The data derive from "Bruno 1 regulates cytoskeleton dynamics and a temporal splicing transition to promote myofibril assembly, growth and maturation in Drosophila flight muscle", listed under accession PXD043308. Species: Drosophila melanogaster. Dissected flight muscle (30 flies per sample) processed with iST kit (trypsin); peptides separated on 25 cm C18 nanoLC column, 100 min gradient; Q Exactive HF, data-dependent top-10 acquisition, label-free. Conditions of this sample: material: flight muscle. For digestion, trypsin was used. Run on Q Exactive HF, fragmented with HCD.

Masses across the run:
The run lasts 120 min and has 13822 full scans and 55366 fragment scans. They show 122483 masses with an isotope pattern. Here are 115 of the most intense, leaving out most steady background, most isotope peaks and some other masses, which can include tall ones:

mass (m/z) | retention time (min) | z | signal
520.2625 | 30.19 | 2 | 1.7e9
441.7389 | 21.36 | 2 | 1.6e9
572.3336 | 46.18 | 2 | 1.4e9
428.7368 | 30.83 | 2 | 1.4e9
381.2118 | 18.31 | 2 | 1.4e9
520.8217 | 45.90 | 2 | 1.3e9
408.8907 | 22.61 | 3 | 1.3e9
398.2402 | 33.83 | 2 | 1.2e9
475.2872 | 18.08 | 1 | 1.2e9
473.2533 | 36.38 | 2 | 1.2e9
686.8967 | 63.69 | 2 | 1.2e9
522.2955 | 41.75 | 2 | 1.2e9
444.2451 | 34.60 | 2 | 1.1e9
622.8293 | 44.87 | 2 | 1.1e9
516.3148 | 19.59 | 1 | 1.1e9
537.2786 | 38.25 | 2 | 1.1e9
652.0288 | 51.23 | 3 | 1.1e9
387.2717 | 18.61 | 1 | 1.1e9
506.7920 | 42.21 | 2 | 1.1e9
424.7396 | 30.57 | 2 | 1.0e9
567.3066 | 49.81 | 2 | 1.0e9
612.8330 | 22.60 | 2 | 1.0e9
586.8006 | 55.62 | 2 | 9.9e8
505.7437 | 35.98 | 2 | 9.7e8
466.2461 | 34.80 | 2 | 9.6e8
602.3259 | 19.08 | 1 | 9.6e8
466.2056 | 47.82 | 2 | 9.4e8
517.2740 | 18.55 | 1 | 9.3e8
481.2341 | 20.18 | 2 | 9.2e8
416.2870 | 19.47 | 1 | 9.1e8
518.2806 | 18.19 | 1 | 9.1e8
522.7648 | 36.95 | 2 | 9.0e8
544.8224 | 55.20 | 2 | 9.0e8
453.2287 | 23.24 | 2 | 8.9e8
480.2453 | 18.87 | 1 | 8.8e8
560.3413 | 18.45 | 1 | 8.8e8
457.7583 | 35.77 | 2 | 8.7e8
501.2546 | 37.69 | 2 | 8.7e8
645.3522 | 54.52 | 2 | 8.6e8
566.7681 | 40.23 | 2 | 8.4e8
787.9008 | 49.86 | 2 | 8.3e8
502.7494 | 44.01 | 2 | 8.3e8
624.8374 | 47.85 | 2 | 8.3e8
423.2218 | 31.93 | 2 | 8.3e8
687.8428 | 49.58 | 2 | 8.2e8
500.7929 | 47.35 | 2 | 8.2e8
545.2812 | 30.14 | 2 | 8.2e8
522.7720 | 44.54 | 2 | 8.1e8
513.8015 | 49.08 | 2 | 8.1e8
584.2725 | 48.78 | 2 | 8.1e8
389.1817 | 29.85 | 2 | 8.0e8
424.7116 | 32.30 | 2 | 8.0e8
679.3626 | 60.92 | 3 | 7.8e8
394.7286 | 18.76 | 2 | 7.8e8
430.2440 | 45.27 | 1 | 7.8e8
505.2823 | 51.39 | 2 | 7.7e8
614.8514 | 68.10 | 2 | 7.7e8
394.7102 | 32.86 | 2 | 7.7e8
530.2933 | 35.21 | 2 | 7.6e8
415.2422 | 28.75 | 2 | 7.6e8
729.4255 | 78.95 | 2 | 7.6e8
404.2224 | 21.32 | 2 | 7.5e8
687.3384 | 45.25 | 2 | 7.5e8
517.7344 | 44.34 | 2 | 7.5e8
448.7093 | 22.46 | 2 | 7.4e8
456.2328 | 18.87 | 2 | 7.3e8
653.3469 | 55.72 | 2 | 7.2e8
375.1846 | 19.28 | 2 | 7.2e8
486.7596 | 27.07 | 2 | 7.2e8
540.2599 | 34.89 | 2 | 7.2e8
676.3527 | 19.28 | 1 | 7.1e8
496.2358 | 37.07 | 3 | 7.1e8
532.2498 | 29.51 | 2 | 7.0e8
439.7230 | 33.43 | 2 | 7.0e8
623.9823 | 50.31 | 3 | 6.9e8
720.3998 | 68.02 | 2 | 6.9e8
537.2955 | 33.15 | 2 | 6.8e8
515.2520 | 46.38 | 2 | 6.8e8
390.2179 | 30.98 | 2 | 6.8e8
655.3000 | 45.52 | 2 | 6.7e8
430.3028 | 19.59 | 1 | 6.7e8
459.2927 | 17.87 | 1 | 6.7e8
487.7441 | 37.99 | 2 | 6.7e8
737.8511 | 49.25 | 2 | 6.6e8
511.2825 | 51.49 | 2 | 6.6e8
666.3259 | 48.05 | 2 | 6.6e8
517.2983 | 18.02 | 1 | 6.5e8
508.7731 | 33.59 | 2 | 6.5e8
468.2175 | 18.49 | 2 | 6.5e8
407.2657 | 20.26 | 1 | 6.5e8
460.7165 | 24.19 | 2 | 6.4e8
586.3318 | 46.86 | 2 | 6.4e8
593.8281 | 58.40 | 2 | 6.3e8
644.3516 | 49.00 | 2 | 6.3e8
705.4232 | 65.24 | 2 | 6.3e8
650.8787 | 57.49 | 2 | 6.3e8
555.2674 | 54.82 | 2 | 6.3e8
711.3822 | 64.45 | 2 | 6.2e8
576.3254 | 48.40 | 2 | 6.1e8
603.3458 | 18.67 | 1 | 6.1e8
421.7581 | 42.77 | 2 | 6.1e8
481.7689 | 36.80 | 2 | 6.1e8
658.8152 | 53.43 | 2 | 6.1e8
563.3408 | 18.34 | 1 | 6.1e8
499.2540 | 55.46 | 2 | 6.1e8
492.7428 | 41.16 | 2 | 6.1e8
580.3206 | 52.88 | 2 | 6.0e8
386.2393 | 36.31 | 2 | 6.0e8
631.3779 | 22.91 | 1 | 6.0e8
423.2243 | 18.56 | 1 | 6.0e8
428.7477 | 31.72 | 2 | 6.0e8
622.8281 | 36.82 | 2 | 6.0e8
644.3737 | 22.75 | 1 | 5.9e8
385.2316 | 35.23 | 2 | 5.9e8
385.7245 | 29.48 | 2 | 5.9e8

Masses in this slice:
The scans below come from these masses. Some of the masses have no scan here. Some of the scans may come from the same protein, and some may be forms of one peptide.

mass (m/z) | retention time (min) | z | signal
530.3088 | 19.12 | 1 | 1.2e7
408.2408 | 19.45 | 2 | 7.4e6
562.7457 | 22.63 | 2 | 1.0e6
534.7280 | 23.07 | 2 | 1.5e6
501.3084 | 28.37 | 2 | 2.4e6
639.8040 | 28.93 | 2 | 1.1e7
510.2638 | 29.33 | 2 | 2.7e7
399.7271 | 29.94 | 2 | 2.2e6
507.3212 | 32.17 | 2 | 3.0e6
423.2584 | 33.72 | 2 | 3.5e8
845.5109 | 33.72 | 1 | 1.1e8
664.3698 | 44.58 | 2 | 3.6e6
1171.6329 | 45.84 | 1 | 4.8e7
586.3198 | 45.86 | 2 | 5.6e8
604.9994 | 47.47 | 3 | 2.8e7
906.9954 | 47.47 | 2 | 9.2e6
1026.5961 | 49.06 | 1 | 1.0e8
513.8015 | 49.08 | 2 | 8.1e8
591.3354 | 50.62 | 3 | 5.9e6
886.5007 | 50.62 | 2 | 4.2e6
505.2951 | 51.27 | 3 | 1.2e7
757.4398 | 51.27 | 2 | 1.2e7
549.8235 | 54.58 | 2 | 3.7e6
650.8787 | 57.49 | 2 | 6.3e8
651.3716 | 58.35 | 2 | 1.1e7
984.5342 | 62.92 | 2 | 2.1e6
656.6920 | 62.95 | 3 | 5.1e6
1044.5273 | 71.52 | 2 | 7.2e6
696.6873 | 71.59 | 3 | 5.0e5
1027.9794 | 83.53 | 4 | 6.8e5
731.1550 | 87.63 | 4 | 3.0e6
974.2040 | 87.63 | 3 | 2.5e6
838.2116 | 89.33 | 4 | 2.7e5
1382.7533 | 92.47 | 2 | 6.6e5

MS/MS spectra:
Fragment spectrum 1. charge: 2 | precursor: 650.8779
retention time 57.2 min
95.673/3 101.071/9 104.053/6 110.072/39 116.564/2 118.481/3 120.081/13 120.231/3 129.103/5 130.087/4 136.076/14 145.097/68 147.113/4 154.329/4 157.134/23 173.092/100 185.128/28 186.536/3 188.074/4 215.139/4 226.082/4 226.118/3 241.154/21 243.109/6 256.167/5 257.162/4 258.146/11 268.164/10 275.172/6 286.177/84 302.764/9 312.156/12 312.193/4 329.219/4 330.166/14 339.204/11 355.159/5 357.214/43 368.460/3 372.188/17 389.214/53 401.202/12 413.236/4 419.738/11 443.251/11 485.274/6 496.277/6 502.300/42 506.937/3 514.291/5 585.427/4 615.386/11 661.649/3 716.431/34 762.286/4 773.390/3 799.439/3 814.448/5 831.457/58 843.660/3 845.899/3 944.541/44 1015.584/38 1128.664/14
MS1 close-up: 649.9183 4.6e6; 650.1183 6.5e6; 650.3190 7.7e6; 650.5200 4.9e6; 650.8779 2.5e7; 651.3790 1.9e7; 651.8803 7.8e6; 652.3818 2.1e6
Leading candidate: TALAIDTIINQK
Reliability: almost certain
From: ATP synthase subunit alpha, mitochondrial (blw, P35381)
Fragment annotation:
147.113 y1 +K
275.172 y2 +Q
389.214 y3 +N
502.300 y4 +I
615.386 y5 +I
716.431 y6 +T
831.457 y7 +D
944.541 y8 +I
1015.584 y9 +A
1128.664 y10 +L
173.092 b2 +TA
286.177 b3 +L
357.214 b4 +A
129.103 y1-H2O
130.087 y1-NH3
257.162 y2-H2O
258.146 y2-NH3
372.188 y3-NH3
485.274 y4-NH3
268.164 b3-H2O
339.204 b4-H2O
145.097 a2
329.219 a4
157.134 int AL-CO
185.128 int AL
215.139 int TI
243.109 int NQ
256.167 int ALA
312.156 int IDT-H2O
330.166 int IDT
401.202 int AIDT
443.251 int IDTI
101.071 immonium Q

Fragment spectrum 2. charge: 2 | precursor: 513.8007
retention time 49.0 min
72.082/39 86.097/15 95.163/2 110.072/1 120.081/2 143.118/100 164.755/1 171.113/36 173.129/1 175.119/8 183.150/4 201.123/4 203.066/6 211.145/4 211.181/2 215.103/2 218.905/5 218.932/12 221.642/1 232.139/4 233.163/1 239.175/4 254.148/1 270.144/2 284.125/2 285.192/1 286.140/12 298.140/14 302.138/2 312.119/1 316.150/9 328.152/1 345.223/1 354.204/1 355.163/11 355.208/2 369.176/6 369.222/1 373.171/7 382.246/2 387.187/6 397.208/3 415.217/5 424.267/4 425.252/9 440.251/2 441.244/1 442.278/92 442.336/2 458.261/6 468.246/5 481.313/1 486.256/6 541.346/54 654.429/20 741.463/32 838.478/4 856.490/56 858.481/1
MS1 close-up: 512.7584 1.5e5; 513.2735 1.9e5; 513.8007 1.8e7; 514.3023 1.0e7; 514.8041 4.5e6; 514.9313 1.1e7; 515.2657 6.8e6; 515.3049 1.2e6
Leading candidate: AVDSLVPIGR
Reliability: almost certain
From: ATP synthase subunit alpha, mitochondrial (blw, P35381)
Fragment annotation:
175.119 y1 +R
232.139 y2 +G
345.223 y3 +I
442.278 y4 +P
541.346 y5 +V
654.429 y6 +L
741.463 y7 +S
856.490 y8 +D
171.113 b2 +AV
286.140 b3 +D
373.171 b4 +S
486.256 b5 +L
424.267 y4-H2O
425.252 y4-NH3
838.478 y8-H2O
355.163 b4-H2O
468.246 b5-H2O
143.118 a2
458.261 a5
173.129 int SL-CO
183.150 int PI-CO
201.123 int SL
203.066 int DS
211.145 int PI
215.103 int VD
284.125 int VDS-H2O
298.140 int DSL-H2O
302.138 int VDS
316.150 int DSL
415.217 int VDSL
72.082 immonium V
86.097 immonium L/I

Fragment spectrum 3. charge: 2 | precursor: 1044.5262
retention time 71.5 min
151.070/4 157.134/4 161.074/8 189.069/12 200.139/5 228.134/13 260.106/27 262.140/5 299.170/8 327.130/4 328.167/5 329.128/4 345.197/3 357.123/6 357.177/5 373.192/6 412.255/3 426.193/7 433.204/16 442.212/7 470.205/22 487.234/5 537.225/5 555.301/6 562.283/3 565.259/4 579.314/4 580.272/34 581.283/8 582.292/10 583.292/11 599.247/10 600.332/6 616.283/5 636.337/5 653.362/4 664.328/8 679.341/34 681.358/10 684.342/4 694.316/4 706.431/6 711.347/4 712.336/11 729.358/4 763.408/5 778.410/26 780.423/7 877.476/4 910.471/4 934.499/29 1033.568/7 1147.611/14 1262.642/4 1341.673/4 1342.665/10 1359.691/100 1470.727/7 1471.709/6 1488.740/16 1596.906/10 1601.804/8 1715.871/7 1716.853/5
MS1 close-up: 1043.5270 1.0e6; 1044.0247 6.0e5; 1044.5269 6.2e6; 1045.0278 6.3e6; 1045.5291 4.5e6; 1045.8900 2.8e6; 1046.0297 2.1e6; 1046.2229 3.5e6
Leading candidate: GMALNLEPDNVGVVVFGNDK
Reliability: almost certain
From: ATP synthase subunit alpha, mitochondrial (blw, P35381)
Fragment annotation:
262.140 y2 +DK
433.204 y4 +GN
580.272 y5 +F
679.341 y6 +V
778.410 y7 +V
877.476 y8 +V
934.499 y9 +G
1033.568 y10 +V
1147.611 y11 +N
1262.642 y12 +D
1359.691 y13 +P
1488.740 y14 +E
1601.804 y15 +L
1715.871 y16 +N
189.069 b2 +GM
260.106 b3 +A
373.192 b4 +L
487.234 b5 +N
729.358 b7 +LE
1341.673 y13-H2O
1342.665 y13-NH3
1470.727 y14-H2O
1471.709 y14-NH3
470.205 b5-NH3
583.292 b6-NH3
711.347 b7-H2O
712.336 b7-NH3
161.074 a2
345.197 a4
200.139 int LN-CO
228.134 int LN
299.170 int ALN
327.130 int PDN
357.177 int NLE
412.255 int ALNL
582.292 int PDNVGV

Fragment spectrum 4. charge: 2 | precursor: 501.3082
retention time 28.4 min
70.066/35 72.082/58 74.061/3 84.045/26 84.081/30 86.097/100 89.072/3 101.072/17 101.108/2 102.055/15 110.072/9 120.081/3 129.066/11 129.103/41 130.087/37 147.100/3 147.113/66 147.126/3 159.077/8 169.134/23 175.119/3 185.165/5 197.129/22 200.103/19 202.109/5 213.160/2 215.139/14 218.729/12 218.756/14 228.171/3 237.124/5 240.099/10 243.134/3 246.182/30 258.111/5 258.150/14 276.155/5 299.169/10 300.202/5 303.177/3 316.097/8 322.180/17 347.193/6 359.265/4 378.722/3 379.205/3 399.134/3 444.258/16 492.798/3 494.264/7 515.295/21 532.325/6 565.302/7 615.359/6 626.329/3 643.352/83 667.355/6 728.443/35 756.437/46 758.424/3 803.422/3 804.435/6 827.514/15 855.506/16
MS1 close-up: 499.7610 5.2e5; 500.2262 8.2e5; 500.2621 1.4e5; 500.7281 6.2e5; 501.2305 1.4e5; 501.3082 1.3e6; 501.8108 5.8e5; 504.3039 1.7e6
Leading candidate: RSTVAQIVK
Reliability: highly likely
From: ATP synthase subunit alpha, mitochondrial (blw, P35381)
Fragment annotation:
147.113 y1 +K
246.182 y2 +V
359.265 y3 +I
444.258 b4
515.295 b5 +A
258.150 b5++
643.352 b6 +Q
322.180 b6++
756.437 b7 +I
378.722 b7++
855.506 b8 +V
129.103 y1-H2O
130.087 y1-NH3
228.171 y2-H2O
626.329 b6-NH3
615.359 a6
728.443 a7
827.514 a8
492.798 prec-NH3++
185.165 int IV-CO
200.103 int AQ
213.160 int IV
72.082 immonium V
74.061 immonium T
84.045 immonium Q-NH3
84.081 immonium K-NH3
86.097 immonium L/I
101.072 immonium Q
101.108 immonium K

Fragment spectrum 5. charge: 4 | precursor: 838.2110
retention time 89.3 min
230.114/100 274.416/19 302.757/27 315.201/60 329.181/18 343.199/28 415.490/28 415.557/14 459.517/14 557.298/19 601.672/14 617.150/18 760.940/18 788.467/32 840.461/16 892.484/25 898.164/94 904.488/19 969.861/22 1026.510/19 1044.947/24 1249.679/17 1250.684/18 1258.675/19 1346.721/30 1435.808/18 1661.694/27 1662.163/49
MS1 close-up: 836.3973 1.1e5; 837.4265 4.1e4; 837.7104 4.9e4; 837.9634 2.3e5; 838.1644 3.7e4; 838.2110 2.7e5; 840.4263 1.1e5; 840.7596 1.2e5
Leading candidate: TGAIVDVPVGDELLGRVVDALGNAIDGKGAINTK isolated at M+2
Reliability: about even
From: ATP synthase subunit alpha, mitochondrial (blw, P35381), if the peptide is right
Fragment annotation:
788.467 y8
1258.675 y13
1346.721 y27++
898.164 y27+++
230.114 b3 +TGA
343.199 b4 +I
557.298 b6 +VD
315.201 a4
329.181 int INT

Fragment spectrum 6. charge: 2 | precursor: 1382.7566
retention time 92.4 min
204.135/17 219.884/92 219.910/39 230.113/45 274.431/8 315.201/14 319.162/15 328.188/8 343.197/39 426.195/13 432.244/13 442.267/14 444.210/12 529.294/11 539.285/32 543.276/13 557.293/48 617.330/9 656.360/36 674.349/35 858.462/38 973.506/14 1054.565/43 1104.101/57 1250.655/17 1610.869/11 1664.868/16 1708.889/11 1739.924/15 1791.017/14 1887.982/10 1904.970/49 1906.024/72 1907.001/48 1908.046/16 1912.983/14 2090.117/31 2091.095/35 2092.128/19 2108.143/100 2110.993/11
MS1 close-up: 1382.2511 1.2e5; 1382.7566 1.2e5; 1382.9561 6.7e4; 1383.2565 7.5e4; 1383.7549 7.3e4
Leading candidate: TGAIVDVPVGDELLGRVVDALGNAIDGK isolated at M+1
Reliability: highly likely
From: ATP synthase subunit alpha, mitochondrial (blw, P35381)
Fragment annotation:
204.135 y2 +GK
319.162 y3 +D
432.244 y4 +I
617.330 y6 +NA
674.349 y7 +G
858.462 y9 +AL
973.506 y10 +D
2108.143 y21
1054.565 y21++
1104.101 y22++ +V
230.113 b3 +TGA
343.197 b4 +I
442.267 b5 +V
557.293 b6 +D
656.360 b7 +V
1791.017 b18
1906.024 b19 +D
2090.117 b21 +AL
2091.095 y21-NH3
539.285 b6-H2O
1887.982 b19-H2O
315.201 a4
529.294 a6
328.188 int IVD

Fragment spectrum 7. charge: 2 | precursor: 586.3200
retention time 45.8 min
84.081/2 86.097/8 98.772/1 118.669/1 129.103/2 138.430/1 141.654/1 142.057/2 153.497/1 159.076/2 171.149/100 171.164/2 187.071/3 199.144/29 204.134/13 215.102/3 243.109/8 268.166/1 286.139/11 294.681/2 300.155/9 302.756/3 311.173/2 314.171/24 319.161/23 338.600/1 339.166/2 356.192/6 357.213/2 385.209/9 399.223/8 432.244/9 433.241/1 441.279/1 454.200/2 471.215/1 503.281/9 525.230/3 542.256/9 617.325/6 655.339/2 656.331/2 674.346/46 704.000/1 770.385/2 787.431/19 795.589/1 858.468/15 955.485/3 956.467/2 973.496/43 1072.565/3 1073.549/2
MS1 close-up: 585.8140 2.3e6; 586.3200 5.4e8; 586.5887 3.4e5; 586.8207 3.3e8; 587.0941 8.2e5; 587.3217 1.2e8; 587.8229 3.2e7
Leading candidate: VVDALGNAIDGK
Reliability: almost certain
From: ATP synthase subunit alpha, mitochondrial (blw, P35381)
Fragment annotation:
204.134 y2 +GK
319.161 y3 +D
432.244 y4 +I
503.281 y5 +A
617.325 y6 +N
674.346 y7 +G
787.431 y8 +L
858.468 y9 +A
973.496 y10 +D
1072.565 y11 +V
199.144 b2 +VV
314.171 b3 +D
385.209 b4 +A
129.103 y1-H2O
656.331 y7-H2O
955.485 y10-H2O
956.467 y10-NH3
171.149 a2
357.213 a4
159.076 int DA-CO
187.071 int DA
215.102 int VD
243.109 int GNA
286.139 int VDA
300.155 int DAL
356.192 int ALGN
399.223 int VDAL
84.081 immonium K-NH3
86.097 immonium L/I

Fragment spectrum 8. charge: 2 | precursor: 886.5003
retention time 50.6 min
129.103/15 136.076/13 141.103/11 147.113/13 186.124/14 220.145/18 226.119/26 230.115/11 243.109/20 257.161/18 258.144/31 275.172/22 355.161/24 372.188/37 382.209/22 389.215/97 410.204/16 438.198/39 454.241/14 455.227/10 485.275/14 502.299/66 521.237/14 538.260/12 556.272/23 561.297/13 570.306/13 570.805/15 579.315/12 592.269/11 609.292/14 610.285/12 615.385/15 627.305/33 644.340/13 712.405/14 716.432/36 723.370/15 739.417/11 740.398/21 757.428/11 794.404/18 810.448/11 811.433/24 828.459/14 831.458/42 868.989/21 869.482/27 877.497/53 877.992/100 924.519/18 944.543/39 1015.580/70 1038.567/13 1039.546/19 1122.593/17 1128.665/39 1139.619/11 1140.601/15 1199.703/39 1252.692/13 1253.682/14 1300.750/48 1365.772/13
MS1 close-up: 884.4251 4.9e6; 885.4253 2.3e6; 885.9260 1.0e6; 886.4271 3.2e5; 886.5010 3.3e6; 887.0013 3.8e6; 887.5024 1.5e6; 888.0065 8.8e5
Relative to scan 1, the neutral mass is about 471.24 Da heavier. Recurring here: scan 1's y3, y4, y5, y6, y7, y8, y9 and y10. Moved by the same mass: that scan's b2 to 644.340 (b6 here), b3 to 757.428 (b7 here), b4 to 828.459 (b8 here).
Leading candidate: QTGK(cam)TALAIDTIINQK
Reliability: more likely than not
From: ATP synthase subunit alpha, mitochondrial (blw, P35381), if the peptide is right
Fragment annotation:
147.113 y1 +K
275.172 y2 +Q
389.215 y3 +N
502.299 y4 +I
615.385 y5 +I
716.432 y6 +T
831.458 y7 +D
944.543 y8 +I
1015.580 y9 +A
1128.665 y10 +L
1199.703 y11 +A
1300.750 y12 +T
230.115 b2 +QT
644.340 b6
757.428 b7 +L
828.459 b8 +A
579.315 b11++ +IDT
129.103 y1-H2O
257.161 y2-H2O
258.144 y2-NH3
372.188 y3-NH3
485.275 y4-NH3
454.241 b4-H2O
455.227 b4-NH3
556.272 b5-NH3
627.305 b6-NH3
739.417 b7-H2O
740.398 b7-NH3
810.448 b8-H2O
811.433 b8-NH3
924.519 b9-NH3
1038.567 b10-H2O
1039.546 b10-NH3
1139.619 b11-H2O
1140.601 b11-NH3
570.306 b11-H2O++
570.805 b11-NH3++
1252.692 b12-H2O
1253.682 b12-NH3
1365.772 b13-H2O
877.497 prec-H2O++
877.992 prec-NH3++
243.109 int NQ

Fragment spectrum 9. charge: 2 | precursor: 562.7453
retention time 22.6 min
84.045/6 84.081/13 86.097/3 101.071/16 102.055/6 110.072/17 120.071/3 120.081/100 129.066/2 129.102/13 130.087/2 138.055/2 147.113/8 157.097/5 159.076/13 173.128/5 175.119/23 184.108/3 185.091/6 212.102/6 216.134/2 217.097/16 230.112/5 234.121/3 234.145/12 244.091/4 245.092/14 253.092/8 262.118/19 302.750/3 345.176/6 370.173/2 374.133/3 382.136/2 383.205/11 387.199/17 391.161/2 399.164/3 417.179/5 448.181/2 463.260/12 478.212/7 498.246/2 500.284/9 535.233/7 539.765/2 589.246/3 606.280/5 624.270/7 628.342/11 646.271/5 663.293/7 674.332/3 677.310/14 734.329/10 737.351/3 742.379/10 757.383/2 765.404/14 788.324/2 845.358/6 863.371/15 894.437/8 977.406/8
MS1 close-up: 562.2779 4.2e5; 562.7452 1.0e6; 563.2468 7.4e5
Leading candidate: FNEAQD(cam)ESK
Reliability: about even
Runners-up: FNE(cam)AQDESK (less likely); FNEAQDE(cam)SK (less likely)
The site of the modification is ambiguous.
From: ATP synthase subunit alpha, mitochondrial (blw, P35381), if the peptide is right
Fragment annotation (first sequence):
147.113 y1 +K
234.145 y2 +S
535.233 y4 +D(cam)E
663.293 y5 +Q
734.329 y6 +A
863.371 y7 +E
977.406 y8 +N
262.118 b2 +FN
391.161 b3 +E
129.102 y1-H2O
130.087 y1-NH3
216.134 y2-H2O
345.176 y3-H2O
646.271 y5-NH3
845.358 y7-H2O
245.092 b2-NH3
374.133 b3-NH3
234.121 a2
244.091 int NE
84.045 immonium E-H2O
84.081 immonium K-NH3
101.071 immonium Q
102.055 immonium E
120.081 immonium F

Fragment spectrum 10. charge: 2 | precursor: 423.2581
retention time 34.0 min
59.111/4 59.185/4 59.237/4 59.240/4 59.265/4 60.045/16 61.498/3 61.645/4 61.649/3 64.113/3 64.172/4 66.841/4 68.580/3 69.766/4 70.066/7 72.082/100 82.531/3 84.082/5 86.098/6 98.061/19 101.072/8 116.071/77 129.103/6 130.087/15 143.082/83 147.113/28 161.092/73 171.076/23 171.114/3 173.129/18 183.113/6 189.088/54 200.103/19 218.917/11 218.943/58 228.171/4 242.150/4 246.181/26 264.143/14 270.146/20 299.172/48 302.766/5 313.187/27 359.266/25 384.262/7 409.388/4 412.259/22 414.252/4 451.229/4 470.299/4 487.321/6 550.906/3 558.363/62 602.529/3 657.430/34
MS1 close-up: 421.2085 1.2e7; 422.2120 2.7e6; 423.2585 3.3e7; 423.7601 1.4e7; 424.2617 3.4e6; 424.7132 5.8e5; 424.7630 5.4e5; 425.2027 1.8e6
Against scan 4, this peptide measures about 156.10 Da lighter. Shared peaks include that scan's y1, y2 and y3.
Leading candidate: STVAQIVK
Reliability: almost certain
From: ATP synthase subunit alpha, mitochondrial (blw, P35381)
Fragment annotation:
147.113 y1 +K
246.181 y2 +V
359.266 y3 +I
487.321 y4 +Q
558.363 y5 +A
657.430 y6 +V
189.088 b2 +ST
129.103 y1-H2O
130.087 y1-NH3
228.171 y2-H2O
470.299 y4-NH3
171.076 b2-H2O
270.146 b3-H2O
60.045 a1
161.092 a2
414.252 prec-H2O++
171.114 int VA
200.103 int AQ
242.150 int QI
299.172 int VAQ
313.187 int AQI
412.259 int VAQI
72.082 immonium V
84.082 immonium K-NH3
86.098 immonium L/I
101.072 immonium Q

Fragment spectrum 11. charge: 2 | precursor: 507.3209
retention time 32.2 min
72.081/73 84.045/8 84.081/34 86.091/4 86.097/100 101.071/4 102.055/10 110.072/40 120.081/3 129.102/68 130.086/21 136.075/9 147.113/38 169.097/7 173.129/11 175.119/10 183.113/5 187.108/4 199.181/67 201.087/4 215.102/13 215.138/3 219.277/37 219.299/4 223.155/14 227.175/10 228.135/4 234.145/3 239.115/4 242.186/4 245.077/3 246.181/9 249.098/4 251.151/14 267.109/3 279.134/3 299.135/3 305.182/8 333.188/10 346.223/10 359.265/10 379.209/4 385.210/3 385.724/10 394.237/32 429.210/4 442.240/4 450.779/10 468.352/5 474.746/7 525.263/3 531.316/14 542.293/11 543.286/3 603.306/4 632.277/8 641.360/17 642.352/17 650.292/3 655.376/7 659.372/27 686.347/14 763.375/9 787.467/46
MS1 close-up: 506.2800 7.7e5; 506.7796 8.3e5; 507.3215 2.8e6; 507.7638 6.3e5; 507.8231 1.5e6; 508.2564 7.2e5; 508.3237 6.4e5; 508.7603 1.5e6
Leading candidate: LIKQGDIVK
Reliability: almost certain
From: ATP synthase subunit alpha, mitochondrial (blw, P35381)
Fragment annotation:
147.113 y1 +K
246.181 y2 +V
359.265 y3 +I
531.316 y5 +GD
659.372 y6 +Q
787.467 y7 +K
394.237 y7++
450.779 y8++ +I
227.175 b2 +LI
655.376 b6
129.102 y1-H2O
130.086 y1-NH3
641.360 y6-H2O
385.724 y7-NH3++
199.181 a2
242.186 int IK
385.210 int GDIV
429.210 int KQGD
72.081 immonium V
84.045 immonium Q-NH3
84.081 immonium K-NH3
86.097 immonium L/I
101.071 immonium Q

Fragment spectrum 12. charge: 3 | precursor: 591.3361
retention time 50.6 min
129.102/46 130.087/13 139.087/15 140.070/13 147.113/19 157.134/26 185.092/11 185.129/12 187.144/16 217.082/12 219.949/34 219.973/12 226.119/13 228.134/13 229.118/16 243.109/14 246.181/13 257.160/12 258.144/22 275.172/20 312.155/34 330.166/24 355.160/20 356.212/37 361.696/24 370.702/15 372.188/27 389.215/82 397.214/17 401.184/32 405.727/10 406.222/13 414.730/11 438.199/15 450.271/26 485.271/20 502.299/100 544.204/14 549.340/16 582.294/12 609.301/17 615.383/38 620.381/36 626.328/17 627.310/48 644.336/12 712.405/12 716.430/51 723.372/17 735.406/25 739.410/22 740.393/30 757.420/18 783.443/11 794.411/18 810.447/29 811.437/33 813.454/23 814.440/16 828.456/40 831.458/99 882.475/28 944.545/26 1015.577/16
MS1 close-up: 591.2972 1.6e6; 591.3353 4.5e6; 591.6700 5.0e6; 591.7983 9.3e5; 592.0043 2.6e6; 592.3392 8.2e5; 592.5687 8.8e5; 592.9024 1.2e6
Against scan 1, the neutral mass is about 471.25 Da heavier. Shared peaks include that scan's y2, y3, y4, y5, y6, y7, y8 and y9. Moved by the same mass: scan 1's b2 to 644.336 (b6 here), b3 to 757.420 (b7 here), b4 to 828.456 (b8 here).
Leading candidate: QTGK(cam)TALAIDTIINQK
Reliability: more likely than not
From: ATP synthase subunit alpha, mitochondrial (blw, P35381), if the peptide is right
Fragment annotation:
147.113 y1 +K
275.172 y2 +Q
389.215 y3 +N
502.299 y4 +I
615.383 y5 +I
716.430 y6 +T
831.458 y7 +D
944.545 y8 +I
1015.577 y9 +A
644.336 b6
757.420 b7 +L
828.456 b8 +A
414.730 b8++
813.454 b15++
129.102 y1-H2O
130.087 y1-NH3
257.160 y2-H2O
258.144 y2-NH3
372.188 y3-NH3
485.271 y4-NH3
626.328 b6-H2O
627.310 b6-NH3
739.410 b7-H2O
740.393 b7-NH3
370.702 b7-NH3++
810.447 b8-H2O
811.437 b8-NH3
405.727 b8-H2O++
406.222 b8-NH3++
157.134 int AL-CO
185.129 int AL
217.082 int DT
228.134 int IN
229.118 int ID
243.109 int NQ
312.155 int IDT-H2O
330.166 int IDT

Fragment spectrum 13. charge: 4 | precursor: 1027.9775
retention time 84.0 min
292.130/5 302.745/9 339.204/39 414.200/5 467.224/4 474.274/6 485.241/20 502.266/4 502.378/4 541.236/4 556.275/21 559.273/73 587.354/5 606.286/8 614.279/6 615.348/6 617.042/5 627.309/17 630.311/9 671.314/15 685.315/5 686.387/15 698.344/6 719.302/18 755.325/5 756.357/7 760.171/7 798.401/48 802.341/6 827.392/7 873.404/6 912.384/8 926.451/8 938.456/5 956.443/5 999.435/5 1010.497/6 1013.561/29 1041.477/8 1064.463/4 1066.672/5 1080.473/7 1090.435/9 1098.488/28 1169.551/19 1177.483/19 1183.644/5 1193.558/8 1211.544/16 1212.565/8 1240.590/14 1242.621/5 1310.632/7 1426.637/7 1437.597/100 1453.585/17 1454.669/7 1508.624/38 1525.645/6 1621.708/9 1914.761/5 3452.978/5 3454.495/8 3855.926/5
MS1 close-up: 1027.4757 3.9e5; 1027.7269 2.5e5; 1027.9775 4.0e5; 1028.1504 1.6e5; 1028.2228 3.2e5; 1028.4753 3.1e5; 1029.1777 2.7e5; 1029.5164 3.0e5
Leading candidate: LTDSGAM(ox)GYSVIVSATASDAAPLQYLAPYSGC(cam)AMGEYFR isolated at M+2
Reliability: highly likely
From: ATP synthase subunit alpha, mitochondrial (blw, P35381)
Fragment annotation:
485.241 y3 +YFR
671.314 y5 +GE
802.341 y6 +M
873.404 y7 +A
1090.435 y9 +GC(cam)
1177.483 y10 +S
1437.597 y12 +PY
719.302 y12++
1508.624 y13 +A
1621.708 y14 +L
912.384 b9
1098.488 b11 +SV
1211.544 b12 +I
1310.632 b13 +V
685.315 b8-CH4SO
1080.473 b11-H2O
1193.558 b12-H2O
339.204 int PLQ
502.266 int PLQY
615.348 int PLQYL
686.387 int PLQYLA

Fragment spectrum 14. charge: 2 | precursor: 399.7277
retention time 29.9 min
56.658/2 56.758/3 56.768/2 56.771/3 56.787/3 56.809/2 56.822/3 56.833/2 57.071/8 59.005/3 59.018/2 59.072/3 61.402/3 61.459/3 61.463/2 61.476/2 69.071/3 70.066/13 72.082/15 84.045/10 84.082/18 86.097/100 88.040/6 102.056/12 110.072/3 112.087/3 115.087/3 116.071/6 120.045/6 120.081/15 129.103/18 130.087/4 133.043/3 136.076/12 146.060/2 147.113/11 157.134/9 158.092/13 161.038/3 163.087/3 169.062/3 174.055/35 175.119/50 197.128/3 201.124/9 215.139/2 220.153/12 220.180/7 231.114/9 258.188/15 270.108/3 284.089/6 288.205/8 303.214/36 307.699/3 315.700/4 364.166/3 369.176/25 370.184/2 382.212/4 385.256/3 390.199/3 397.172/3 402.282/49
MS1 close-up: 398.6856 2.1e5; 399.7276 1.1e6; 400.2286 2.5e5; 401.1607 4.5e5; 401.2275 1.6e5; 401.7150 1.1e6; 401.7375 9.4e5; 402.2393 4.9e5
Leading candidate: (pyro)-QGDIVKR
Reliability: almost certain
From: ATP synthase subunit alpha, mitochondrial (blw, P35381)
Fragment annotation:
175.119 y1 +R
303.214 y2 +K
402.282 y3 +V
258.188 y4++ +I
315.700 y5++ +D
169.062 b2 +(pyro)-QG
284.089 b3 +D
397.172 b4 +I
158.092 y1-NH3
385.256 y3-NH3
84.045 a1
369.176 a4
72.082 immonium V
84.082 immonium K-NH3
86.097 immonium L/I
88.040 immonium D
112.087 immonium R-NH3

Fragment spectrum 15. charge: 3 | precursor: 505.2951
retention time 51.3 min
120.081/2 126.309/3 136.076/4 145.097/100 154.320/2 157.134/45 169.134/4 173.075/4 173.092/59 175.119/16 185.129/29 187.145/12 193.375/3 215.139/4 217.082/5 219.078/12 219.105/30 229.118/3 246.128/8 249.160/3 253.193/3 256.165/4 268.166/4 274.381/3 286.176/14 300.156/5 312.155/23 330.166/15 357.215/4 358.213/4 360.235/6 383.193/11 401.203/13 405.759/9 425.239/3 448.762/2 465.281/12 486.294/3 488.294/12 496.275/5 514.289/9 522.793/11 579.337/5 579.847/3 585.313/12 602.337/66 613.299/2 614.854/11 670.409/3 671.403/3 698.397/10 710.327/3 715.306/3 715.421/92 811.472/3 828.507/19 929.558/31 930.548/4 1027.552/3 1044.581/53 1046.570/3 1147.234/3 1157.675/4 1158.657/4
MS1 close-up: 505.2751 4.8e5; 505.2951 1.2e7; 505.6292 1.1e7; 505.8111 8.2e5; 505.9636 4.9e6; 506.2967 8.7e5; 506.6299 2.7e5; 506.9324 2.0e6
Compared with scan 1, the neutral mass is about 213.12 Da heavier. Shared peaks include scan 1's b2, b3 and b4. Moved by the same mass: that scan's y1 to 360.235 (y2 here), y2 to 488.294 (y3 here), y3 to 602.337 (y4 here), y4 to 715.421 (y5 here), y5 to 828.507 (y6 here).
Leading candidate: TALAIDTIINQK(cam)R
Reliability: highly likely
From: ATP synthase subunit alpha, mitochondrial (blw, P35381)
Fragment annotation:
175.119 y1 +R
360.235 y2 +K(cam)
488.294 y3 +Q
602.337 y4 +N
715.421 y5 +I
358.213 y5++
828.507 y6 +I
929.558 y7 +T
465.281 y7++
1044.581 y8 +D
522.793 y8++
1157.675 y9 +I
579.337 y9++
614.854 y10++ +A
671.403 y11++ +L
173.092 b2 +TA
286.176 b3 +L
357.215 b4 +A
698.397 y5-NH3
811.472 y6-NH3
1027.552 y8-NH3
268.166 b3-H2O
145.097 a2
157.134 int AL-CO
185.129 int AL
187.145 int TI-CO
215.139 int TI
217.082 int DT
229.118 int ID
256.165 int ALA
300.156 int AID
312.155 int IDT-H2O
330.166 int IDT
401.203 int AIDT

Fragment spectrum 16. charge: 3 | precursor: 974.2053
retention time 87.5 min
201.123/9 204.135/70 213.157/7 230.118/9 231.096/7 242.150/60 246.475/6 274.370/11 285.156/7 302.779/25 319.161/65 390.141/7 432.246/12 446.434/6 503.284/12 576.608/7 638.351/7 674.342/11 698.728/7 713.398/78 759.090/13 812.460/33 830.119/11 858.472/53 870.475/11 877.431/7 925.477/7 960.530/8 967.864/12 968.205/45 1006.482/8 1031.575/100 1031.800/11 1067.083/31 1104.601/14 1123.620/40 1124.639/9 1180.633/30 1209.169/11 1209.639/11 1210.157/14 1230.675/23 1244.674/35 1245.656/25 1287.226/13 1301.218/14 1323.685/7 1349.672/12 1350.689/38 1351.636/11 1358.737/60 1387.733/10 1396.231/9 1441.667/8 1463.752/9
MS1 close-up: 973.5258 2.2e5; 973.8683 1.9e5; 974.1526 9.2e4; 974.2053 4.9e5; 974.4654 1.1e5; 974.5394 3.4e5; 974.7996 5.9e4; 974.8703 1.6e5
Leading candidate: RTGAIVDVPVGDELLGRVVDALGNAIDGK isolated at M+1
Reliability: highly likely
From: ATP synthase subunit alpha, mitochondrial (blw, P35381)
Fragment annotation:
204.135 y2 +GK
319.161 y3 +D
432.246 y4 +I
503.284 y5 +A
674.342 y7 +GN
858.472 y9 +AL
870.475 y17++
713.398 b7
812.460 b8 +V
1180.633 b12
1031.575 b20++
1067.083 b21++ +A
1123.620 b22++ +L
1209.169 b24++ +GN
1244.674 b25++ +A
1301.218 b26++ +I
1358.737 b27++ +D
967.864 prec-H2O+++
968.205 prec-NH3+++
242.150 int GAI
285.156 int LGN

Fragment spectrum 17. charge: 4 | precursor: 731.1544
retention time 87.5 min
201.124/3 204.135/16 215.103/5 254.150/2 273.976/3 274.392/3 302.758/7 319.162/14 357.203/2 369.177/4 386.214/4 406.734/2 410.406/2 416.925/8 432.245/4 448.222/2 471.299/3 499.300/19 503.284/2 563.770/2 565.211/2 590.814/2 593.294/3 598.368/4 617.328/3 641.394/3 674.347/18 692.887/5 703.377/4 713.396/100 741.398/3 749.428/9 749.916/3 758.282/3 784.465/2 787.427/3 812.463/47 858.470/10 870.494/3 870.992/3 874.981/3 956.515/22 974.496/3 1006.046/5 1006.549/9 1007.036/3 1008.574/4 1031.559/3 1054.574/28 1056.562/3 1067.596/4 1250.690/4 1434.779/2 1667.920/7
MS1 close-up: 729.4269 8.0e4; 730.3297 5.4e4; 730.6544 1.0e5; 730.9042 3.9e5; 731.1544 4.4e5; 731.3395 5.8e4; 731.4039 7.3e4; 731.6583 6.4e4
Leading candidate: RTGAIVDVPVGDELLGRVVDALGNAIDGK isolated at M+2
Reliability: almost certain
From: ATP synthase subunit alpha, mitochondrial (blw, P35381)
Fragment annotation:
204.135 y2 +GK
319.162 y3 +D
432.245 y4 +I
503.284 y5 +A
617.328 y6 +N
674.347 y7 +G
787.427 y8 +L
858.470 y9 +A
692.887 y14++
749.428 y15++ +L
870.494 y17++ +EL
956.515 y19++ +GD
1006.046 y20++ +V
1054.574 y21++ +P
703.377 y21+++
386.214 b4
499.300 b5 +I
598.368 b6 +V
713.396 b7 +D
357.203 b7++
812.463 b8 +V
406.734 b8++
1008.574 b10 +PV
590.814 b12++ +GD
874.981 b17++
1031.559 b20++ +VVD
784.465 a8
215.103 int VD
254.150 int PVG
369.177 int PVGD
870.992 y17++ isotope
1006.549 y20++ isotope

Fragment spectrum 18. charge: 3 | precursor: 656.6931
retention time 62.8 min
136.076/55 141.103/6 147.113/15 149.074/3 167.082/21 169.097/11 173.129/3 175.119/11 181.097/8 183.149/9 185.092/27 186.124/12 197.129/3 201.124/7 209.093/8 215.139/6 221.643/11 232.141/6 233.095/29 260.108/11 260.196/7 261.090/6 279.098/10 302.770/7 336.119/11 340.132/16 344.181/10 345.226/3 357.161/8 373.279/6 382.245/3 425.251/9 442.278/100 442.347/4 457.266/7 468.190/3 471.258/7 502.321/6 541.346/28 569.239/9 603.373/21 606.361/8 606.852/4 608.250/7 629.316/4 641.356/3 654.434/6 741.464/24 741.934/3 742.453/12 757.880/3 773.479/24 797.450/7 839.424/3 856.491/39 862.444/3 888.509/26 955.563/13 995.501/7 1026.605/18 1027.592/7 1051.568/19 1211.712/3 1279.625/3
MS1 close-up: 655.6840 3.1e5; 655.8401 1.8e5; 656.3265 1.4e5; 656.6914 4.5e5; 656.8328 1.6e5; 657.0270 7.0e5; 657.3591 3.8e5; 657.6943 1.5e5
Compared with scan 2, this peptide measures about 941.47 Da heavier. Shared peaks include scan 2's y1, y2, y3, y4, y5, y6, y7 and y8.
Leading candidate: EPMQTGIK(cam)AVDSLVPIGR
Reliability: highly likely
From: ATP synthase subunit alpha, mitochondrial (blw, P35381)
Fragment annotation:
175.119 y1 +R
232.141 y2 +G
345.226 y3 +I
442.278 y4 +P
221.643 y4++
541.346 y5 +V
654.434 y6 +L
741.464 y7 +S
856.491 y8 +D
955.563 y9 +V
1026.605 y10 +A
1211.712 y11 +K(cam)
606.361 y11++
741.934 y14++ +TGI
425.251 y4-NH3
797.450 y15-NH3++
209.093 b2-H2O
340.132 b3-H2O
468.190 b4-H2O
569.239 b5-H2O
995.501 b9-H2O
173.129 int SL-CO
197.129 int VP
201.124 int SL
260.108 int MQ
357.161 int PMQ
471.258 int K(cam)AVD

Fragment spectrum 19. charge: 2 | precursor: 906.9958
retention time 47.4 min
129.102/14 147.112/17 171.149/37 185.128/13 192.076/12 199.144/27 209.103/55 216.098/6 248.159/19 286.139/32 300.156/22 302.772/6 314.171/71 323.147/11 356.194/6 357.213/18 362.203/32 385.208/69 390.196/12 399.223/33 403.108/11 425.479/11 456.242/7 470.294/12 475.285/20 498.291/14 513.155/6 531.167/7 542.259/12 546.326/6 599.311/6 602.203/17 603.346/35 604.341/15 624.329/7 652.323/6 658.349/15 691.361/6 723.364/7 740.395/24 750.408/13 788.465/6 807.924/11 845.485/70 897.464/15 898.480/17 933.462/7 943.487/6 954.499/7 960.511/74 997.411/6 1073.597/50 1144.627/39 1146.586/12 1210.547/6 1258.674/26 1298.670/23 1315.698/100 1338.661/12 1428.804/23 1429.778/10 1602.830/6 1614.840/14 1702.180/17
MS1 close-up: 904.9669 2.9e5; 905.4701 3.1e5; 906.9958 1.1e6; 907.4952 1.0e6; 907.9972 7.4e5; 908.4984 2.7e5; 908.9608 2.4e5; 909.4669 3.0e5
Against scan 7, the neutral mass is about 641.35 Da heavier. Shared peaks include scan 7's b2, b3 and b4. Shifted by that mass: scan 7's y2 to 845.485 (y8 here), y3 to 960.511 (y9 here), y4 to 1073.597 (y10 here), y5 to 1144.627 (y11 here), y6 to 1258.674 (y12 here).
Leading candidate: VVDALGNAIDGK(cam)GAINTK
Reliability: highly likely
From: ATP synthase subunit alpha, mitochondrial (blw, P35381)
Fragment annotation:
147.112 y1 +K
248.159 y2 +T
362.203 y3 +N
475.285 y4 +I
546.326 y5 +A
603.346 y6 +G
788.465 y7 +K(cam)
845.485 y8 +G
960.511 y9 +D
1073.597 y10 +I
1144.627 y11 +A
1258.674 y12 +N
1315.698 y13 +G
658.349 y13++
750.408 y15++ +AL
1614.840 y16 +D
807.924 y16++
199.144 b2 +VV
314.171 b3 +D
385.208 b4 +A
498.291 b5 +L
740.395 b8 +GNA
129.102 y1-H2O
943.487 y9-NH3
1298.670 y13-NH3
652.323 b7-NH3
723.364 b8-NH3
171.149 a2
357.213 a4
470.294 a5
898.480 prec-NH3++
185.128 int AL
216.098 int NT
286.139 int VDA
300.156 int DAL
356.194 int ALGN
399.223 int VDAL

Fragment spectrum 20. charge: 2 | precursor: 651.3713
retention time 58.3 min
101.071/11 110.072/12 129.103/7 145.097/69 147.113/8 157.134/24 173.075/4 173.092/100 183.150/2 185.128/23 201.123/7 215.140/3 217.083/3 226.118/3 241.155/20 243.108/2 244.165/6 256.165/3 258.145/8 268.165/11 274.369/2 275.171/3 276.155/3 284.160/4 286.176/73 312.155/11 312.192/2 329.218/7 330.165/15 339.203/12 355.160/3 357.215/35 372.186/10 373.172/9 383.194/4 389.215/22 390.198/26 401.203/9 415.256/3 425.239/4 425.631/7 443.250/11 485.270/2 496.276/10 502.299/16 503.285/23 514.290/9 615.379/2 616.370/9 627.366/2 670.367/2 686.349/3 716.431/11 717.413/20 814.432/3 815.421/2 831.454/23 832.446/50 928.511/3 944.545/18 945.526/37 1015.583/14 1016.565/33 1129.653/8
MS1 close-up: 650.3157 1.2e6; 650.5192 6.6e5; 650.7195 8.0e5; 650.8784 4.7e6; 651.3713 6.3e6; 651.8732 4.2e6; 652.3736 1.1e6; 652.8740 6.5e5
Relative to scan 1, this peptide measures about 0.99 Da heavier. Recurring here: scan 1's b2, b3, b4 and y1. Shifted by that mass: scan 1's y2 to 276.155, y3 to 390.198, y4 to 503.285, y5 to 616.370, y6 to 717.413.
Leading candidate: TALAIDTIINQ(deam)K
Reliability: about even
Runners-up: TALAIDTIIN(deam)QK (less likely)
The site of the modification is ambiguous.
From: ATP synthase subunit alpha, mitochondrial (blw, P35381)
Fragment annotation (first sequence):
147.113 y1 +K
276.155 y2 +Q(deam)
390.198 y3 +N
503.285 y4 +I
616.370 y5 +I
717.413 y6 +T
832.446 y7 +D
945.526 y8 +I
1016.565 y9 +A
1129.653 y10 +L
173.092 b2 +TA
286.176 b3 +L
357.215 b4 +A
129.103 y1-H2O
258.145 y2-H2O
372.186 y3-H2O
373.172 y3-NH3
485.270 y4-H2O
814.432 y7-H2O
815.421 y7-NH3
928.511 y8-NH3
268.165 b3-H2O
339.203 b4-H2O
145.097 a2
329.218 a4
157.134 int AL-CO
185.128 int AL
215.140 int TI
217.083 int DT
256.165 int ALA
312.155 int IDT-H2O
330.165 int IDT
401.203 int AIDT
443.250 int IDTI

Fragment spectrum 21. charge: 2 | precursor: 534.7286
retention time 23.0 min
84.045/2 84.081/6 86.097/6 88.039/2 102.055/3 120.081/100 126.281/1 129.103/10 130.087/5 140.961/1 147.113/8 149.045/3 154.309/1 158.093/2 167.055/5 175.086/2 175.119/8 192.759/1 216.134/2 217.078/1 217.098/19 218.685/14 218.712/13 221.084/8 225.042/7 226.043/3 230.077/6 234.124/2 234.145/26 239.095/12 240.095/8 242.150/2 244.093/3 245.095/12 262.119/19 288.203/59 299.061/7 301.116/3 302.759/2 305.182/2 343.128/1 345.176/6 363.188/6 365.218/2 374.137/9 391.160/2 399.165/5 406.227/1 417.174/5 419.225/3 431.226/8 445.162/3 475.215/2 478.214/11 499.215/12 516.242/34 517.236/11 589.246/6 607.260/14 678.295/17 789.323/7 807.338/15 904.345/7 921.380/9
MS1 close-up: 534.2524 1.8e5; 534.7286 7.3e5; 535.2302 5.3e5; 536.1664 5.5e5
Leading candidate: FNEAQ(deam)DESK
Reliability: almost certain
From: ATP synthase subunit alpha, mitochondrial (blw, P35381)
Fragment annotation:
147.113 y1 +K
234.145 y2 +S
363.188 y3 +E
478.214 y4 +D
607.260 y5 +Q(deam)
678.295 y6 +A
807.338 y7 +E
921.380 y8 +N
262.119 b2 +FN
391.160 b3 +E
129.103 y1-H2O
130.087 y1-NH3
216.134 y2-H2O
345.176 y3-H2O
589.246 y5-H2O
789.323 y7-H2O
245.095 b2-NH3
374.137 b3-NH3
234.124 a2
244.093 int NE
84.045 immonium E-H2O
84.081 immonium K-NH3
88.039 immonium D
102.055 immonium E
120.081 immonium F

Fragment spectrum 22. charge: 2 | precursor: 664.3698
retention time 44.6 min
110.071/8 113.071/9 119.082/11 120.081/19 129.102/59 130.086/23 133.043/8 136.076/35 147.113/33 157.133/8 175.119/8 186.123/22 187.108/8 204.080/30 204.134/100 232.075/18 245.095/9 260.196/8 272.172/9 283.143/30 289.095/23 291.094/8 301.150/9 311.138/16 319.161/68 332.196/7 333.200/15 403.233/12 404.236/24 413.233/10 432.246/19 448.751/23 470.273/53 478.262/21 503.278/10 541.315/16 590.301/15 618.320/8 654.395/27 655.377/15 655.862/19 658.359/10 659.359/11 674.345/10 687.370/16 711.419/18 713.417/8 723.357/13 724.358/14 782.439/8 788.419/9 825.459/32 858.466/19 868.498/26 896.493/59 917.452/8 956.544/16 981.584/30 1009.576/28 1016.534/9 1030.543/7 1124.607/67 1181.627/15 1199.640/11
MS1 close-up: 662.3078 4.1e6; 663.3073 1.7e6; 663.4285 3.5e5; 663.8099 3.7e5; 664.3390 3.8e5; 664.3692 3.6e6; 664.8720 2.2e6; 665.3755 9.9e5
Against scan 7, the neutral mass is about 156.10 Da heavier. Recurring here: that scan's y2, y3, y4, y5, y7 and y9. Moved by the same mass: that scan's b3 to 470.273 (b4 here), b4 to 541.315 (b5 here).
Leading candidate: RVVDALGNAIDGK
Reliability: almost certain
From: ATP synthase subunit alpha, mitochondrial (blw, P35381)
Fragment annotation:
147.113 y1 +K
204.134 y2 +G
319.161 y3 +D
432.246 y4 +I
503.278 y5 +A
674.345 y7 +GN
858.466 y9 +AL
470.273 b4
541.315 b5 +A
654.395 b6 +L
711.419 b7 +G
825.459 b8 +N
413.233 b8++
896.493 b9 +A
448.751 b9++
1009.576 b10 +I
1124.607 b11 +D
1181.627 b12 +G
129.102 y1-H2O
130.086 y1-NH3
186.123 y2-H2O
187.108 y2-NH3
301.150 y3-H2O
868.498 a9
981.584 a10
655.862 prec-NH3++

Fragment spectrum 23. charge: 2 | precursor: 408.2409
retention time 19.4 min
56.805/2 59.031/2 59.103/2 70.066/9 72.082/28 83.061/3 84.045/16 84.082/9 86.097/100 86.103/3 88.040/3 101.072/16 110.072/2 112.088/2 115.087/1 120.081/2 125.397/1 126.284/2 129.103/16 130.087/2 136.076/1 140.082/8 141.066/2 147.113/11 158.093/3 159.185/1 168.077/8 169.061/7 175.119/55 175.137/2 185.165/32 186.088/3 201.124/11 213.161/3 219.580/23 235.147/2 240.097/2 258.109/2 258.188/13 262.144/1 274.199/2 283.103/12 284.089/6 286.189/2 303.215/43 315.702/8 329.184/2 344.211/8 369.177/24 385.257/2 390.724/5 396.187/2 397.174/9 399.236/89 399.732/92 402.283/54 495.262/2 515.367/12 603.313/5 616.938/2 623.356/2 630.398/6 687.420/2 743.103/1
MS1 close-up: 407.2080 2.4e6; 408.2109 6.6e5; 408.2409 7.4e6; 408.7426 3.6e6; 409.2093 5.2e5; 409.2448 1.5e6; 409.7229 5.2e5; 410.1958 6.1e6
Relative to scan 14, the neutral mass is about 17.03 Da heavier. The peaks in common include that scan's y1, y2, y3, y4++ and y5++. Moved by the same mass: scan 14's b2 to 186.088.
Leading candidate: QGDIVKR
Reliability: almost certain
From: ATP synthase subunit alpha, mitochondrial (blw, P35381)
Fragment annotation:
175.119 y1 +R
303.215 y2 +K
402.283 y3 +V
515.367 y4 +I
258.188 y4++
630.398 y5 +D
315.702 y5++
687.420 y6 +G
344.211 y6++
186.088 b2 +QG
286.189 y2-NH3
385.257 y3-NH3
168.077 b2-H2O
169.061 b2-NH3
283.103 b3-H2O
284.089 b3-NH3
396.187 b4-H2O
397.174 b4-NH3
495.262 b5-H2O
623.356 b6-H2O
101.072 a1
158.093 a2
399.236 prec-H2O++
399.732 prec-NH3++
185.165 int IV-CO
213.161 int IV
72.082 immonium V
84.045 immonium Q-NH3
84.082 immonium K-NH3
86.097 immonium L/I
88.040 immonium D
112.088 immonium R-NH3

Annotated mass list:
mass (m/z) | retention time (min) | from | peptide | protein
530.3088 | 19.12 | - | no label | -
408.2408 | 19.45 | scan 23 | QGDIVKR | blw
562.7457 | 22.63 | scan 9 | FNEAQD(cam)ESK (only a guess) | blw, if the peptide is right
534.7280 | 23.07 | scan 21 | FNEAQ(deam)DESK | blw
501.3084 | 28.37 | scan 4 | RSTVAQIVK | blw
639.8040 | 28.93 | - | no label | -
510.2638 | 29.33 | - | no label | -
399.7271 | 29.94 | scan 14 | (pyro)-QGDIVKR | blw
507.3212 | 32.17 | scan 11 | LIKQGDIVK | blw
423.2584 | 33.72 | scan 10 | STVAQIVK | blw
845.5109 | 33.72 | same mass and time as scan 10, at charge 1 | STVAQIVK | blw
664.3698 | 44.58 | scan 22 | RVVDALGNAIDGK | blw
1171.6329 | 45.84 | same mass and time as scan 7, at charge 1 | VVDALGNAIDGK | blw
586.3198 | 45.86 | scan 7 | VVDALGNAIDGK | blw
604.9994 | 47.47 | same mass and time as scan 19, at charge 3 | VVDALGNAIDGK(cam)GAINTK | blw
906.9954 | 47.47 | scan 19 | VVDALGNAIDGK(cam)GAINTK | blw
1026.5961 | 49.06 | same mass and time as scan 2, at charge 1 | AVDSLVPIGR | blw
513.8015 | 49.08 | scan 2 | AVDSLVPIGR | blw
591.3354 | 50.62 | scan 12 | QTGK(cam)TALAIDTIINQK (uncertain) | blw, if the peptide is right
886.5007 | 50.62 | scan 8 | QTGK(cam)TALAIDTIINQK (uncertain) | blw, if the peptide is right
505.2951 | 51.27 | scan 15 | TALAIDTIINQK(cam)R | blw
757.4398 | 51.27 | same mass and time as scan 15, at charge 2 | TALAIDTIINQK(cam)R | blw
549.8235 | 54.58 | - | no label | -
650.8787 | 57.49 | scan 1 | TALAIDTIINQK | blw
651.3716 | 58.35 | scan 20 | TALAIDTIINQ(deam)K (site uncertain) | blw
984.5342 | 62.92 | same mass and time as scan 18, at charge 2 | EPMQTGIK(cam)AVDSLVPIGR | blw
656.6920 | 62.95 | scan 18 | EPMQTGIK(cam)AVDSLVPIGR | blw
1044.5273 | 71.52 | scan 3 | GMALNLEPDNVGVVVFGNDK | blw
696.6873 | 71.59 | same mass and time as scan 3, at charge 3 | GMALNLEPDNVGVVVFGNDK | blw
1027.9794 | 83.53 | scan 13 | LTDSGAM(ox)GYSVIVSATASDAAPLQYLAPYSGC(cam)AMGEYFR isolated at M+2 | blw
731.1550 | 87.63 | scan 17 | RTGAIVDVPVGDELLGRVVDALGNAIDGK isolated at M+2 | blw
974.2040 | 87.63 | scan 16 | RTGAIVDVPVGDELLGRVVDALGNAIDGK isolated at M+1 | blw
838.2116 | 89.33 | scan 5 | TGAIVDVPVGDELLGRVVDALGNAIDGKGAINTK isolated at M+2 (uncertain) | blw, if the peptide is right
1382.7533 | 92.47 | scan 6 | TGAIVDVPVGDELLGRVVDALGNAIDGK isolated at M+1 | blw

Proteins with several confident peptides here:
- Scans 1, 2, 3, 4, 6, 7, 10, 11, 13, 14, 15, 16, 17, 18, 19, 20, 21, 22 and 23: 16 peptides of ATP synthase subunit alpha, mitochondrial (blw, P35381). These scans cover residues 103-166, 186-203, 218-239, 252-260 and 262-300 of its 552 residues. Scans 5, 8, 9 and 12 may belong here too.